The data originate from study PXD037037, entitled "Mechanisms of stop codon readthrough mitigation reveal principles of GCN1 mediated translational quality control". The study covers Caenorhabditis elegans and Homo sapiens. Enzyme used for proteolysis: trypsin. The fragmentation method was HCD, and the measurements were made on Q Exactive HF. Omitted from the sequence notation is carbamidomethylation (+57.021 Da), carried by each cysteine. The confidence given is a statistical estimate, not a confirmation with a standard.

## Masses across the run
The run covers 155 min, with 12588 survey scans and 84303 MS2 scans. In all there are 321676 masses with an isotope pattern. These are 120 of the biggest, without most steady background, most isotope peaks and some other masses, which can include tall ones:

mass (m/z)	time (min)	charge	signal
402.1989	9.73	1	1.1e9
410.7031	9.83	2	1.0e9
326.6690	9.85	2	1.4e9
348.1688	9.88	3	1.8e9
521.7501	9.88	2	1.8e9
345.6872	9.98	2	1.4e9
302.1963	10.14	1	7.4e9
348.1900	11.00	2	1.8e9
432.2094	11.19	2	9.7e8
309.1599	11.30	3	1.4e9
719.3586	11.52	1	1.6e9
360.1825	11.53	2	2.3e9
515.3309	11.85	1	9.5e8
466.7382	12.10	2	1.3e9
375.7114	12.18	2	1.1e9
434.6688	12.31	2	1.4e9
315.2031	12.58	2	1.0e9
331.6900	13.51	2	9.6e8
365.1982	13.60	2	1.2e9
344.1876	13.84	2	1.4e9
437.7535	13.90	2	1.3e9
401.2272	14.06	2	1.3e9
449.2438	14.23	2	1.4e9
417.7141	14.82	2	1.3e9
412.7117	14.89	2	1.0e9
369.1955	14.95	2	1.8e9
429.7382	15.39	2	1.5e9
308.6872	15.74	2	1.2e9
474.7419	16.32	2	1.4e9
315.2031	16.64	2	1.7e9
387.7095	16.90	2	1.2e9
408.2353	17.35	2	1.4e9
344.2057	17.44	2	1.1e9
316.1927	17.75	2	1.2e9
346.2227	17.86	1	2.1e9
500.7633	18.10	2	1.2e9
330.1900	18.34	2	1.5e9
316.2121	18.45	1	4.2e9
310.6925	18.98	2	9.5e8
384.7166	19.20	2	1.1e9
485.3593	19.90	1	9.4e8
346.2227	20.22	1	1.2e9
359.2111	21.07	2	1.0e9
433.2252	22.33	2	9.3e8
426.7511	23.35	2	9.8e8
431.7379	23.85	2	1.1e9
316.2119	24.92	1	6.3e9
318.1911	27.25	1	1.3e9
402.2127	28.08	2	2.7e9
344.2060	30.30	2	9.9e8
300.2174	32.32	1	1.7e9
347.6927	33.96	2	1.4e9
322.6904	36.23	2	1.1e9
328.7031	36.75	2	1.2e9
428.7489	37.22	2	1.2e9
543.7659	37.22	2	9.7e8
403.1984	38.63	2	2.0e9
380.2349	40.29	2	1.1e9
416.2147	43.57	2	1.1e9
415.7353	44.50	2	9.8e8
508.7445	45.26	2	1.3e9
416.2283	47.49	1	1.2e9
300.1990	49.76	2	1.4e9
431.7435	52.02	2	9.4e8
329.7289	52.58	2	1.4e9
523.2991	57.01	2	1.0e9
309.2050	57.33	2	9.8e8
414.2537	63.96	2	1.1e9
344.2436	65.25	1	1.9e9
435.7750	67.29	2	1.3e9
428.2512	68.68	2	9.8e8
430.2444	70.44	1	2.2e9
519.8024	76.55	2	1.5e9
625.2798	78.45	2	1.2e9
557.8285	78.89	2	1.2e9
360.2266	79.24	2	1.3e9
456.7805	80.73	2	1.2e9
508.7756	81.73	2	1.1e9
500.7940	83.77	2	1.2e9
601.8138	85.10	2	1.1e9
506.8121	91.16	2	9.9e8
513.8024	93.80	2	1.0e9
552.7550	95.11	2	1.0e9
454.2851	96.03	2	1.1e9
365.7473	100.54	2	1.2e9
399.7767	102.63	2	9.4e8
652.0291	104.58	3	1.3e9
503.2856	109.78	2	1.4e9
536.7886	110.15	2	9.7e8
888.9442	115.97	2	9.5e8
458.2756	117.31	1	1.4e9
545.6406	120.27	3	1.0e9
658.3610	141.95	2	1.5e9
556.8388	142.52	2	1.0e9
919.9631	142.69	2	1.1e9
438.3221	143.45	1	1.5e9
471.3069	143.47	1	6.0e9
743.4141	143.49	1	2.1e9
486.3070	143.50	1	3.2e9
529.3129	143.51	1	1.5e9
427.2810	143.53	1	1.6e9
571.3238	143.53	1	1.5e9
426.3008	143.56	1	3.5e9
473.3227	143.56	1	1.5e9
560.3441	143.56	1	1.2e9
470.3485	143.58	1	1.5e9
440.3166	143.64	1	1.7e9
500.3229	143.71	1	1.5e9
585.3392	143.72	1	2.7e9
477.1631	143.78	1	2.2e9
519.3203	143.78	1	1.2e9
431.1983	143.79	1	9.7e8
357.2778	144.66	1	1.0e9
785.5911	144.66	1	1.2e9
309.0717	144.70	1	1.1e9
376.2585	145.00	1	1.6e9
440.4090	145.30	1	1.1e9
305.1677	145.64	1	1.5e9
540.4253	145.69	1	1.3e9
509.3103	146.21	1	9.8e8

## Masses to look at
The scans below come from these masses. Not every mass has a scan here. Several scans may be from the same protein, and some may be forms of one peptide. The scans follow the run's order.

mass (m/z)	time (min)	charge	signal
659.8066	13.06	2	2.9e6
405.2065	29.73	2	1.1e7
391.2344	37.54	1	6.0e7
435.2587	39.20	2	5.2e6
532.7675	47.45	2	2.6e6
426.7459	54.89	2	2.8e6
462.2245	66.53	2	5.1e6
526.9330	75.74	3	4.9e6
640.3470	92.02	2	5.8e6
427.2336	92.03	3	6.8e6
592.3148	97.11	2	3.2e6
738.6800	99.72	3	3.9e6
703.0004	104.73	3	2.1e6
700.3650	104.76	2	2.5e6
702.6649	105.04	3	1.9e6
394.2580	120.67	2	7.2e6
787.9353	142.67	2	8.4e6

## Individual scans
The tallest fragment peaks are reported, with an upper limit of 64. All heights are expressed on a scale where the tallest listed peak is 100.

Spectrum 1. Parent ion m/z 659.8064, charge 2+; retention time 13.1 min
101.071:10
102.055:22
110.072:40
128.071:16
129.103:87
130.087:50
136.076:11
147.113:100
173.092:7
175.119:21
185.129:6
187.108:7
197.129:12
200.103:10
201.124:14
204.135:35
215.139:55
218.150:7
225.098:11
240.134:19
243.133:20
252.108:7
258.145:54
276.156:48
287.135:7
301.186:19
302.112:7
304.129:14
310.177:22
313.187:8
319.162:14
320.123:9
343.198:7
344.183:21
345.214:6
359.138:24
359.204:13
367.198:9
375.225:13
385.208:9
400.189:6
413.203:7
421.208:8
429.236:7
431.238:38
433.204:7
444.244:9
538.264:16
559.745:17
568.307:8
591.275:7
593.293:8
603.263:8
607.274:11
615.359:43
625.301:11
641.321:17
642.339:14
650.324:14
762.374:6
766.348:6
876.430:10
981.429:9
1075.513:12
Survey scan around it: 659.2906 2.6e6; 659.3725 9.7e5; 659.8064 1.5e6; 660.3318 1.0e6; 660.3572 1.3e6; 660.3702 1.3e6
Fragment matches:
ion	m/z
y1+	147.113
y1-H2O+	129.103
y1-NH3+	130.087
imm(H)	110.072
y2+	204.135
imm(E)	102.055
y10++	559.745
b2+	201.124
y3+	319.162
imm(Y)	136.076
imm(Q)	101.071
y9+	981.429
y11++	603.263
y2-NH3+	187.108
y4+	433.204
Matches:
- ISHGQYAENN[+0.9840]GK (prob. 0.98)
Source protein: Chitinase-like protein C25A8.4 (cht-3, Q18143)

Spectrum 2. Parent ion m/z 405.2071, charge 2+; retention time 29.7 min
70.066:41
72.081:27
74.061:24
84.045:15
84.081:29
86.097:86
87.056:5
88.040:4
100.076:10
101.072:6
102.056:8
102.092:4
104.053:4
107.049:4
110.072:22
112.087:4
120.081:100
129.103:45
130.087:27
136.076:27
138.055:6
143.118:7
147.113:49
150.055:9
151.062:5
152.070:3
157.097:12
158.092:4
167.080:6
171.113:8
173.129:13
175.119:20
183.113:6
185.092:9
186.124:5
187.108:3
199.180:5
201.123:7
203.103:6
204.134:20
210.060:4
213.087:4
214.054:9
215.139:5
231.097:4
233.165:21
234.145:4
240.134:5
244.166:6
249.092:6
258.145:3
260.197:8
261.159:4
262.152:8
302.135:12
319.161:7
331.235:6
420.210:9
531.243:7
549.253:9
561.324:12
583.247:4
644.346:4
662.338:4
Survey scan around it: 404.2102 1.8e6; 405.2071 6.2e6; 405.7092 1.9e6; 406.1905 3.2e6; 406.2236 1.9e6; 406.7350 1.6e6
Fragment matches:
ion	m/z
imm(L/I)	86.097
y1+	147.113
y1-H2O+	129.103
imm(K-NH3)	84.081
y1-NH3+	130.087
a1+	74.061
imm(E-H2O)	84.045
int TEA	302.135
y5+	561.324
b2-CH4SO+	185.092
y2+	260.197
imm(E)	102.056
b2+	249.092
y3+	331.235
imm(M)	104.053
Matches:
- TM[+15.9949]TEALK (prob. 0.95)
Source protein: Lipoamide acyltransferase component of branched-chain alpha-keto acid dehydrogenase complex, mitochondrial (dbt-1, Q23571)

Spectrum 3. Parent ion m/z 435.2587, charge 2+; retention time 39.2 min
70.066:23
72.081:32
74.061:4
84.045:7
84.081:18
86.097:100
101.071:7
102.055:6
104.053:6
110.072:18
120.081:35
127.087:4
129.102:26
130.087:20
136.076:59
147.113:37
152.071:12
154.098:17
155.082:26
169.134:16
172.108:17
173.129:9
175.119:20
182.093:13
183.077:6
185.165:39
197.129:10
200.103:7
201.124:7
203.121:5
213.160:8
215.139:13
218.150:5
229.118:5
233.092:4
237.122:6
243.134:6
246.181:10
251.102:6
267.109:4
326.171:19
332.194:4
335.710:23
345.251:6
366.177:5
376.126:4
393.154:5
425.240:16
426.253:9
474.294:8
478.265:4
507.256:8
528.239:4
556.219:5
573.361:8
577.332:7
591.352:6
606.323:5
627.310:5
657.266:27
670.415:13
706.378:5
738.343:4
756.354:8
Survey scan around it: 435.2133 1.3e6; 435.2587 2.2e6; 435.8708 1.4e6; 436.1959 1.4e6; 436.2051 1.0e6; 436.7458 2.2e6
Fragment matches:
ion	m/z
y1+	147.113
imm(V)	72.081
y1-H2O+	129.102
imm(P)	70.066
y6++	335.710
y1-NH3+	130.087
int PVE	326.171
imm(K-NH3)	84.081
a2+	172.108
int PVEV	425.240
b2-H2O+	182.093
y6+	670.415
y2+	246.181
prec-H2O++	426.253
y4+	474.294
b5-H2O+	507.256
y5+	573.361
imm(E-H2O)	84.045
b2+	200.103
a1+	101.071
imm(E)	102.055
y3+	345.251
b2-NH3+	183.077
b6-H2O+	606.323
b7-NH3+	706.378
Matches:
- QAPVEVVK (prob. 0.98)
Source protein: Aminomethyltransferase (gcst-1, Q22968)

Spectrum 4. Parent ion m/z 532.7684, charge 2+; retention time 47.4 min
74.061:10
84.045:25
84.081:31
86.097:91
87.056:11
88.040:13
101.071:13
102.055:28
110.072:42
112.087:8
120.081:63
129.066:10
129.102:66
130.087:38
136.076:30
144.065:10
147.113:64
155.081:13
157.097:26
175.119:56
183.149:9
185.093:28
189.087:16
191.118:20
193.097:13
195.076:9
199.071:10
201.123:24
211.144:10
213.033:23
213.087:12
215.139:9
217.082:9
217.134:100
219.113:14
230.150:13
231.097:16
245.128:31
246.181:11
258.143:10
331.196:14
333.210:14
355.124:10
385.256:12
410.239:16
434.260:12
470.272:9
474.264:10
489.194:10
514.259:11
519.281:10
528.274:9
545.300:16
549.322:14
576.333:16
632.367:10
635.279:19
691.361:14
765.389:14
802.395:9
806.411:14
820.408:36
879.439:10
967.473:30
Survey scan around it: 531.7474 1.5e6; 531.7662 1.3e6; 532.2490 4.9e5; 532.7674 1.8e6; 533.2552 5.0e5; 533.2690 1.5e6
Fragment matches:
ion	m/z
a2+	217.134
y1-H2O+	129.102
y1+	147.113
imm(F)	120.081
y1-NH3+	130.087
y8+	820.408
b2+	245.128
imm(K-NH3)	84.081
y9+	967.473
imm(E)	102.055
imm(E-H2O)	84.045
y6+	576.333
y3+	333.210
y7+	691.361
imm(D)	88.040
y4+	434.260
y2+	246.181
b4+	489.194
imm(T)	74.061
y8-H2O+	802.395
Matches:
- PFEDAATSVK (prob. 0.99)
Source protein: Chitinase-like protein C25A8.4 (cht-3, Q18143)

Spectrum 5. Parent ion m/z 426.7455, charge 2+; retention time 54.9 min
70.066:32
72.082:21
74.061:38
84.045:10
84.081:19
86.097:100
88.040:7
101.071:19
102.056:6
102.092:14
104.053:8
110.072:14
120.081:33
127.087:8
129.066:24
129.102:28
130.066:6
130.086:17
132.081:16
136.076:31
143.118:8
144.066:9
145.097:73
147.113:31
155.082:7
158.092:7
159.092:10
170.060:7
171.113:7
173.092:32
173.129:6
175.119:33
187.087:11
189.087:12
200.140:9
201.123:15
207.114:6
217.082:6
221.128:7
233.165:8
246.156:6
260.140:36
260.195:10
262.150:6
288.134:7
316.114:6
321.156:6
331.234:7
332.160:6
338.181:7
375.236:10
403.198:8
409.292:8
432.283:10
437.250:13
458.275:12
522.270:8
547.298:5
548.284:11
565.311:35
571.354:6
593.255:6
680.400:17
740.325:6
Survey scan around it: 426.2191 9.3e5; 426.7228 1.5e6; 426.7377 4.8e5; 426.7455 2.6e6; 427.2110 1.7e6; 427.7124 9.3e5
Fragment matches:
ion	m/z
imm(L/I)	86.097
a2+	145.097
a1+	74.061
imm(F)	120.081
b2+	173.092
y1+	147.113
y1-H2O+	129.102
imm(K-NH3)	84.081
y1-NH3+	130.086
y6+	680.400
y4+	432.283
y2+	260.195
b4-H2O+	403.198
y3+	331.234
b2-H2O+	155.082
Matches:
- TATFTALK (prob. 0.99)
Source protein: LiPocalin-Related protein (lpr-3, G5EEA2)

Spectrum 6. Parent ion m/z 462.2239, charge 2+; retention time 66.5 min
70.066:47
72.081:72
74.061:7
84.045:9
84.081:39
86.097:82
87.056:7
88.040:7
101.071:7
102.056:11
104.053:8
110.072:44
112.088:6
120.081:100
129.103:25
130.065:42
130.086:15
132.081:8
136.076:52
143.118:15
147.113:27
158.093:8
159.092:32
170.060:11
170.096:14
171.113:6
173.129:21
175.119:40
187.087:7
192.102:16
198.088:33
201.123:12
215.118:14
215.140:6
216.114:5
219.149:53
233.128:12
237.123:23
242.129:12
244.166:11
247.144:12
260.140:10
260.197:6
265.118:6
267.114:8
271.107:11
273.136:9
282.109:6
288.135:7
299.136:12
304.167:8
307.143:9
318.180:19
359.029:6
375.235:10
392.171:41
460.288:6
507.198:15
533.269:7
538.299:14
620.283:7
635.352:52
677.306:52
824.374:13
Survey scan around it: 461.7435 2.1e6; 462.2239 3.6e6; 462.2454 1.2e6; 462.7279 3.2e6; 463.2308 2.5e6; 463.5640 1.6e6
Fragment matches:
ion	m/z
imm(F)	120.081
imm(L/I)	86.097
imm(V)	72.081
a2+	219.149
y6+	677.306
y3+	392.171
y1+	175.119
int FGI	318.180
y4+	507.198
y7+	824.374
b2+	247.144
b3+	304.167
y1-NH3+	158.093
y5+	620.283
imm(D)	88.040
imm(R-NH3)	112.088
Matches:
- VFGIDGCR (prob. 0.99)
Source protein: Aminomethyltransferase (gcst-1, Q22968)

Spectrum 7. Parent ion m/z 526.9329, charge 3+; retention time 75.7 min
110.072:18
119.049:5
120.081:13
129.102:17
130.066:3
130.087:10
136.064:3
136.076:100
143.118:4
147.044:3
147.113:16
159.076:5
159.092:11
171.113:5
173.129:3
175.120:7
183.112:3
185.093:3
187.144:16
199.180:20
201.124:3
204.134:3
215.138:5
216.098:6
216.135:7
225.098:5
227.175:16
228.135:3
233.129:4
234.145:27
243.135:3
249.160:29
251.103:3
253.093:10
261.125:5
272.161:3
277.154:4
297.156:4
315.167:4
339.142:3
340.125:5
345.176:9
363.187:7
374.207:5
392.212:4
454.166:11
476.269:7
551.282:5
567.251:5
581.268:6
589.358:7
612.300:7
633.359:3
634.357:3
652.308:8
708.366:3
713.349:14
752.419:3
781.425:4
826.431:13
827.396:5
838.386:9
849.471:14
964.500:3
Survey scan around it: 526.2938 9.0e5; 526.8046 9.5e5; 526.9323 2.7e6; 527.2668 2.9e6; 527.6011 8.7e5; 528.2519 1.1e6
Fragment matches:
ion	m/z
imm(Y)	136.076
a2+	249.160
y2+	234.145
int LL-CO	199.180
imm(H)	110.072
y1-H2O+	129.102
int LL	227.175
y1+	147.113
y7+	849.471
int NSHD	454.166
int HD	253.093
y1-NH3+	130.087
y3-H2O+	345.176
y2-H2O+	216.135
y4+	476.269
y5+	589.358
y3+	363.187
int PY	261.125
int PYL	374.207
int LE-CO	215.138
int SHD	340.125
int SH	225.098
y9++	551.282
int PY-CO	233.129
b2+	277.154
int LNS	315.167
int LNS-H2O	297.156
y8+	964.500
y6+	752.419
int LN	228.135
int NSH	339.142
y12++	708.366
int LE	243.135
Matches:
- YLNSHDPYLLESK (prob. 0.99)
Source protein: Putative pyridoxamine 5'-phosphate oxidase (F57B9.1, Q20939)

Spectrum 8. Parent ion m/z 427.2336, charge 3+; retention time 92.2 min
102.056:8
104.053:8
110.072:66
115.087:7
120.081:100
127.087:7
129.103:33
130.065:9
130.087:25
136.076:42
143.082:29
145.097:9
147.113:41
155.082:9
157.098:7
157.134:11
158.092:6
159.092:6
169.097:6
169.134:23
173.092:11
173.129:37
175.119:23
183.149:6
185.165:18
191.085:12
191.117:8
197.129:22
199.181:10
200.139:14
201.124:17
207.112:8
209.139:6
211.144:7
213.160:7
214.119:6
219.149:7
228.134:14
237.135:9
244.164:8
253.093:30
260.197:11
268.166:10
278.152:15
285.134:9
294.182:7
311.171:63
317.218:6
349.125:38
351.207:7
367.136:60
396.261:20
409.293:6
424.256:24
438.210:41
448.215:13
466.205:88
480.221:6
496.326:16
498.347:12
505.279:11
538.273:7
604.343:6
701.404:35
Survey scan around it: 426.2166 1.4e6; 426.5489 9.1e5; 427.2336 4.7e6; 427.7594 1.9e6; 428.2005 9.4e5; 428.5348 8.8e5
Fragment matches:
ion	m/z
b4+	466.205
imm(H)	110.072
int PVN	311.171
b3+	367.136
y1+	147.113
a4+	438.210
b3-H2O+	349.125
y6+	701.404
y1-H2O+	129.103
b2+	253.093
y1-NH3+	130.087
int NVIP	424.256
y2+	278.152
y4+	505.279
imm(M)	104.053
y6++	351.207
y5+	604.343
Matches:
- HDNVIPVNIMK (prob. 0.99)
Source protein: Lipoamide acyltransferase component of branched-chain alpha-keto acid dehydrogenase complex, mitochondrial (dbt-1, Q23571)

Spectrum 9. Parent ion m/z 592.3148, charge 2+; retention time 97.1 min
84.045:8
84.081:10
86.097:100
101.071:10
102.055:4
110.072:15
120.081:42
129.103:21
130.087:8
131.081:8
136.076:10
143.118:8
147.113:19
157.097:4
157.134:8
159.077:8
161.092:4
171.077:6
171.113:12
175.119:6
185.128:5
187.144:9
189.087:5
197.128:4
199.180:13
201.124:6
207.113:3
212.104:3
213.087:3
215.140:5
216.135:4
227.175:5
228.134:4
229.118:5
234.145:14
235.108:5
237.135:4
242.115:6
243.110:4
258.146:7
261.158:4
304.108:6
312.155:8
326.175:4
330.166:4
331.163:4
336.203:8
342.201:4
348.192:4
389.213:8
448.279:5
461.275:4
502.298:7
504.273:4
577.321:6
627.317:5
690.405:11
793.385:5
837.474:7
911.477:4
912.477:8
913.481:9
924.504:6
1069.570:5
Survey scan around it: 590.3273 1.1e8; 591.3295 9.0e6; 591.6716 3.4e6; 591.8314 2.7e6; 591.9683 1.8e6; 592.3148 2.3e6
Fragment matches:
ion	m/z
imm(L/I)	86.097
imm(F)	120.081
y1-H2O+	129.103
y1+	147.113
y2+	234.145
y6+	690.405
imm(K-NH3)	84.081
int TI-CO	187.144
y1-NH3+	130.087
b2+	159.077
imm(E-H2O)	84.045
a2+	131.081
y7+	837.474
y5+	577.321
y8+	924.504
int IS	201.124
b3-H2O+	242.115
int ST-H2O	171.077
y4+	448.279
int TI	215.140
int SF	235.108
int ST	189.087
int ST-CO	161.092
int SFL	348.192
int FL	261.158
int TI-H2O	197.128
y9-H2O++	504.273
y2-H2O+	216.135
imm(E)	102.055
int SF-CO	207.113
Matches:
- ASTSFLETISK (prob. 0.99)
Source protein: Chitinase-like protein C25A8.4 (cht-3, Q18143)

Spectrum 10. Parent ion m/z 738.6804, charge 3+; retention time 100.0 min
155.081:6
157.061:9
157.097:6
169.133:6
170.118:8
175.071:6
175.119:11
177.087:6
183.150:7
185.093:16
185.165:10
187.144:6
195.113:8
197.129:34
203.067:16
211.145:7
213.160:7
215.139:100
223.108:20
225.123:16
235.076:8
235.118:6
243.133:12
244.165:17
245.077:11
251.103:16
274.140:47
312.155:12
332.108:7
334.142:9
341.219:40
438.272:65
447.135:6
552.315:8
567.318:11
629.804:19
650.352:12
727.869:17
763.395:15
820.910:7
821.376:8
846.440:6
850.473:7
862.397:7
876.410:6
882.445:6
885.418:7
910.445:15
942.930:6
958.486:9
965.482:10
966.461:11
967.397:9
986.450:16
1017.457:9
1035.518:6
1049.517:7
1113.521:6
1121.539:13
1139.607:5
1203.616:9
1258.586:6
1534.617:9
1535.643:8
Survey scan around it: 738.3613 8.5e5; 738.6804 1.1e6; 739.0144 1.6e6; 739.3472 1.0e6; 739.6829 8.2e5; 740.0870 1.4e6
Fragment matches:
ion	m/z
a2+	215.139
y4+	438.272
y3+	341.219
int PV	197.129
y10++	629.804
y2+	244.165
y12++	727.869
y17++	986.450
b2-H2O+	225.123
int SD	203.067
y13++	763.395
y9+	1121.539
b3-H2O+	312.155
b2+	243.133
int DE	245.077
y8+	958.486
y5+	552.315
int PP	195.113
y14++	820.910
y15++	885.418
int SDE	332.108
y10+	1258.586
int SDED	447.135
int PV-CO	169.133
y16++	942.930
y15-H2O++	876.410
int SD-CO	175.071
Matches:
- EISDEDAPVHYCFVNPPPK (prob. 0.99)
Source protein: Chitinase-like protein C25A8.4 (cht-3, Q18143)

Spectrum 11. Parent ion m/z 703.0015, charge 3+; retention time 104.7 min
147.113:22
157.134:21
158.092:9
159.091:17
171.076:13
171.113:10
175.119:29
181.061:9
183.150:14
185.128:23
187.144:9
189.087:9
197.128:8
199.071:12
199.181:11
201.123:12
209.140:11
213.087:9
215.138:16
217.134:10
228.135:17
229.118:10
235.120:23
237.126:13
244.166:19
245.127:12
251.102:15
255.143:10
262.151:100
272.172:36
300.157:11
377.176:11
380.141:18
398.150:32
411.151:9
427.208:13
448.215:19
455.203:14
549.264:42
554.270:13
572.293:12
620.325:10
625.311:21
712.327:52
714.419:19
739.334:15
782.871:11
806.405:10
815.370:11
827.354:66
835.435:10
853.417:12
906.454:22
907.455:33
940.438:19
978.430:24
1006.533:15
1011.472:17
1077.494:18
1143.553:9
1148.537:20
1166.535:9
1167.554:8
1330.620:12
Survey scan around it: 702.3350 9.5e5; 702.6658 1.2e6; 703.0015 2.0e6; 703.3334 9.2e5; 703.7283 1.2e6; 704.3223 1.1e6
Fragment matches:
ion	m/z
y2+	262.151
y7+	827.354
y6+	712.327
y5+	549.264
y1+	175.119
b9-H2O+	978.430
int AI	185.128
int PH	235.120
int AI-CO	157.134
int PHGYVA	625.311
b11-H2O+	1148.537
y4+	448.215
y8+	940.438
b10-H2O+	1077.494
y9+	1011.472
int PHGY	455.203
int PHGYV	554.270
int ID-CO	201.123
b2-H2O+	199.071
y2-NH3+	245.127
y12+	1330.620
y14++	782.871
int AID	300.157
b8-H2O+	815.370
y3+	377.176
int ID	229.118
int VA	171.113
a2+	189.087
int DP	213.087
b4-H2O+	411.151
y1-NH3+	158.092
Matches:
- ESDPIPHGYVAIDYTADSR as its M+1 isotope (prob. 0.99)
Source protein: Multivesicular body subunit 12A (mvb-12, Q17687)

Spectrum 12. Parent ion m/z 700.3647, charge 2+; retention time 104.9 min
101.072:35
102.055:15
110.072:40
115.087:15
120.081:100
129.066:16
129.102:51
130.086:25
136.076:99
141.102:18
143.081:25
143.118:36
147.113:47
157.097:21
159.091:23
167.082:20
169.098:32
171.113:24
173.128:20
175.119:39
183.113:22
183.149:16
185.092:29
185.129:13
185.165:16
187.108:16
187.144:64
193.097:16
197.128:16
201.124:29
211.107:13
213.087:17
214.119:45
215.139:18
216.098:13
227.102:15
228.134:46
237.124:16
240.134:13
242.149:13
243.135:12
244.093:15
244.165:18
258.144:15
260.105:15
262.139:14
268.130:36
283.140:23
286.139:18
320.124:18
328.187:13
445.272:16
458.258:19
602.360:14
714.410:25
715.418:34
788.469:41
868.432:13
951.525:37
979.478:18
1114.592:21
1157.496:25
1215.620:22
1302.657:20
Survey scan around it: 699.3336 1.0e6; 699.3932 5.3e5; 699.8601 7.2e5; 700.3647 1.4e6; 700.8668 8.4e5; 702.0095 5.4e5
Fragment matches:
ion	m/z
imm(Y)	136.076
y7+	788.469
y1+	175.119
y8+	951.525
b3-H2O+	268.130
b2+	185.092
y10+	1215.620
a2+	157.097
y9+	1114.592
b2-H2O+	167.082
y11+	1302.657
b3+	286.139
a3+	258.144
y5+	602.360
Matches:
- PSTYYSVSLLNR (prob. 0.99)
Source protein: Chitinase-like protein C25A8.4 (cht-3, Q18143)

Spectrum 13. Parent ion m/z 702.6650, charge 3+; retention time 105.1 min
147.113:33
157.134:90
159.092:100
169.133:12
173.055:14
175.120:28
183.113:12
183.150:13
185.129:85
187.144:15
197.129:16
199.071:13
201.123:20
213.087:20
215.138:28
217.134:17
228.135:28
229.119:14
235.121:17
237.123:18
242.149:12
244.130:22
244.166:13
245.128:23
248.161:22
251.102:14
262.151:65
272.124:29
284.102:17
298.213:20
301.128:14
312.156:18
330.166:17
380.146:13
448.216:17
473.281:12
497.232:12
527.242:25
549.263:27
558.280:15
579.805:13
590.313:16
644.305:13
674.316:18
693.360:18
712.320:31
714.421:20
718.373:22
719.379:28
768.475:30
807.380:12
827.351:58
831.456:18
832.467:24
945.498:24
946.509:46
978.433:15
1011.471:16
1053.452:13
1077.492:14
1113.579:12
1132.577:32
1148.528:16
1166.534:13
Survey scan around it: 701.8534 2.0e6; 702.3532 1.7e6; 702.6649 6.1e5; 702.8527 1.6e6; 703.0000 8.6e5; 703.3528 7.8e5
Fragment matches:
ion	m/z
y2+	262.151
y7+	827.351
y6+	712.320
y1+	175.120
y5+	549.263
y2-NH3+	245.128
y4+	448.216
y9+	1011.471
b11-H2O+	1148.528
b9-H2O+	978.433
b10-H2O+	1077.492
int DYT	380.146
b2-H2O+	199.071
b11+	1166.534
y9-H2O++	497.232
Matches:
- ESDPIPHGYVAIDYTADSR (prob. 0.90)
Source protein: Multivesicular body subunit 12A (mvb-12, Q17687)
Another precursor seems to contribute: DGVWNLQNEVTK, charge 2, m/z 701.85; its peaks: y1+ 147.113, b2+ 173.055, y2+ 248.161, b3+ 272.124, y5+ 590.313, y6+ 718.373, y7+ 831.456, y8+ 945.498

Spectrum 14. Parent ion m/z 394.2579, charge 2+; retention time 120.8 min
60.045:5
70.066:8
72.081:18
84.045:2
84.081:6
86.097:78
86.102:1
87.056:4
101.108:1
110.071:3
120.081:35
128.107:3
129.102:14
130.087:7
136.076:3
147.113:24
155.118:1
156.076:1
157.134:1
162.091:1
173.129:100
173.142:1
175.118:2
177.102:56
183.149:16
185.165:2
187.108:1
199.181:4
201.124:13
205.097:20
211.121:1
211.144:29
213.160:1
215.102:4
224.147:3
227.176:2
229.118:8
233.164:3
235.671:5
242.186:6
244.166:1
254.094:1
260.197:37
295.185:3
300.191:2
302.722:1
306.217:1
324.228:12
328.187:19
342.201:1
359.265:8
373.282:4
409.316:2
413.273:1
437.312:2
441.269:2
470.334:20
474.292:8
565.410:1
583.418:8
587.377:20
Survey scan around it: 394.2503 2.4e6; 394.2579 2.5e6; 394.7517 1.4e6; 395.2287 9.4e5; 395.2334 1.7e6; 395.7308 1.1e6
Fragment matches:
ion	m/z
imm(L/I)	86.097
a2+	177.102
y2+	260.197
imm(F)	120.081
int LP	211.144
y1+	147.113
b2+	205.097
y4+	470.334
int LP-CO	183.149
y1-H2O+	129.102
int LPI	324.228
imm(P)	70.066
y5+	583.418
y1-NH3+	130.087
imm(K-NH3)	84.081
y2-H2O+	242.186
y4++	235.671
int II-CO	199.181
y3+	373.282
int LPII	437.312
int II	227.176
imm(K)	101.108
Matches:
- GFLPIIK (prob. 0.90)
Source protein: Multivesicular body subunit 12A (mvb-12, Q17687)

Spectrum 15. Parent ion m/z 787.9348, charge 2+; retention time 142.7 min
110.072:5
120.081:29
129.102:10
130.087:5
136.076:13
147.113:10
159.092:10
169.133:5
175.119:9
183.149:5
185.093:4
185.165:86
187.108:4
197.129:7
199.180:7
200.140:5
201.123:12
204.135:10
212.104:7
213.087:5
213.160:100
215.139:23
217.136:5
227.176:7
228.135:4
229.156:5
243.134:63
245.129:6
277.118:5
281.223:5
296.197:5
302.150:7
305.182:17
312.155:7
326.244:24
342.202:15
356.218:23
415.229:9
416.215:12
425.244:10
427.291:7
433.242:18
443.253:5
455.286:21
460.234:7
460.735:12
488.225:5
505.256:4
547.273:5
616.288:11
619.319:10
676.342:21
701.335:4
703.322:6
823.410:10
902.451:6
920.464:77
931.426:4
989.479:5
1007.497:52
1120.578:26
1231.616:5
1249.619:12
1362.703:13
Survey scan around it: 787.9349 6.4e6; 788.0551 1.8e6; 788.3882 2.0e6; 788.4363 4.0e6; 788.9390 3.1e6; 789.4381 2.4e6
Fragment matches:
ion	m/z
b2+	213.160
a2+	185.165
y8+	920.464
int LE	243.134
y9+	1007.497
imm(F)	120.081
y10+	1120.578
b3+	326.244
int LE-CO	215.139
int LEL	356.218
y6+	676.342
b4+	455.286
y4+	433.242
y3+	305.182
int VLE	342.202
y12+	1362.703
y11+	1249.619
int LS	201.123
y8++	460.735
y4-NH3+	416.215
int PFGWQ	616.288
y5+	619.319
imm(W)	159.092
y1+	147.113
y7+	823.410
y1-H2O+	129.102
y2+	204.135
y4-H2O+	415.229
a4+	427.291
int PFG	302.150
y8-H2O+	902.451
int PF	245.129
int LELS	443.253
y9-H2O+	989.479
y1-NH3+	130.087
y11-H2O+	1231.616
y2-NH3+	187.108
int SP	185.093
Matches:
- LVLELSPFGWQTGK (prob. 0.99)
Source protein: Chitinase-like protein C25A8.4 (cht-3, Q18143)

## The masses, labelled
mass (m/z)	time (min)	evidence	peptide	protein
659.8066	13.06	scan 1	ISHGQYAENN[+0.9840]GK	cht-3
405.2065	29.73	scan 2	TM[+15.9949]TEALK	dbt-1
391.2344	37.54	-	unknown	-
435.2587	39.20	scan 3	QAPVEVVK	gcst-1
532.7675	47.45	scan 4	PFEDAATSVK	cht-3
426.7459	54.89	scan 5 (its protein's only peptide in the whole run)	TATFTALK	lpr-3 (rests on one peptide)
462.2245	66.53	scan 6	VFGIDGCR	gcst-1
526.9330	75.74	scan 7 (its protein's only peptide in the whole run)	YLNSHDPYLLESK	F57B9.1 (rests on one peptide)
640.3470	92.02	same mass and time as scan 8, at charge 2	HDNVIPVNIMK	dbt-1
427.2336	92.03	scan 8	HDNVIPVNIMK	dbt-1
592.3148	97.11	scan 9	ASTSFLETISK	cht-3
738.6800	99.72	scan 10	EISDEDAPVHYCFVNPPPK	cht-3
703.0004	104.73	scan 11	ESDPIPHGYVAIDYTADSR as its M+1 isotope	mvb-12
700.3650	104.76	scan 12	PSTYYSVSLLNR	cht-3
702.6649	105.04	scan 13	ESDPIPHGYVAIDYTADSR	mvb-12
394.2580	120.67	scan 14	GFLPIIK	mvb-12
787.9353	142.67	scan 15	LVLELSPFGWQTGK	cht-3

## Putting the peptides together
- Scans 1, 4, 9, 10, 12 and 15: 6 peptides of Chitinase-like protein C25A8.4 (cht-3, Q18143). These scans cover residues 19-37, 108-117, 147-157, 264-275, 901-912 and 959-972 of its 1067 residues.
- Scans 2 and 8: 2 peptides of Lipoamide acyltransferase component of branched-chain alpha-keto acid dehydrogenase complex, mitochondrial (dbt-1, Q23571). These scans cover residues 232-238 and 401-411 of its 448 residues.
- Scans 3 and 6: 2 peptides of Aminomethyltransferase (gcst-1, Q22968). These scans cover residues 206-213 and 383-390 of its 402 residues.
- Scans 11, 13 and 14: 2 peptides of Multivesicular body subunit 12A (mvb-12, Q17687). These scans cover residues 32-38 and 89-107 of its 277 residues.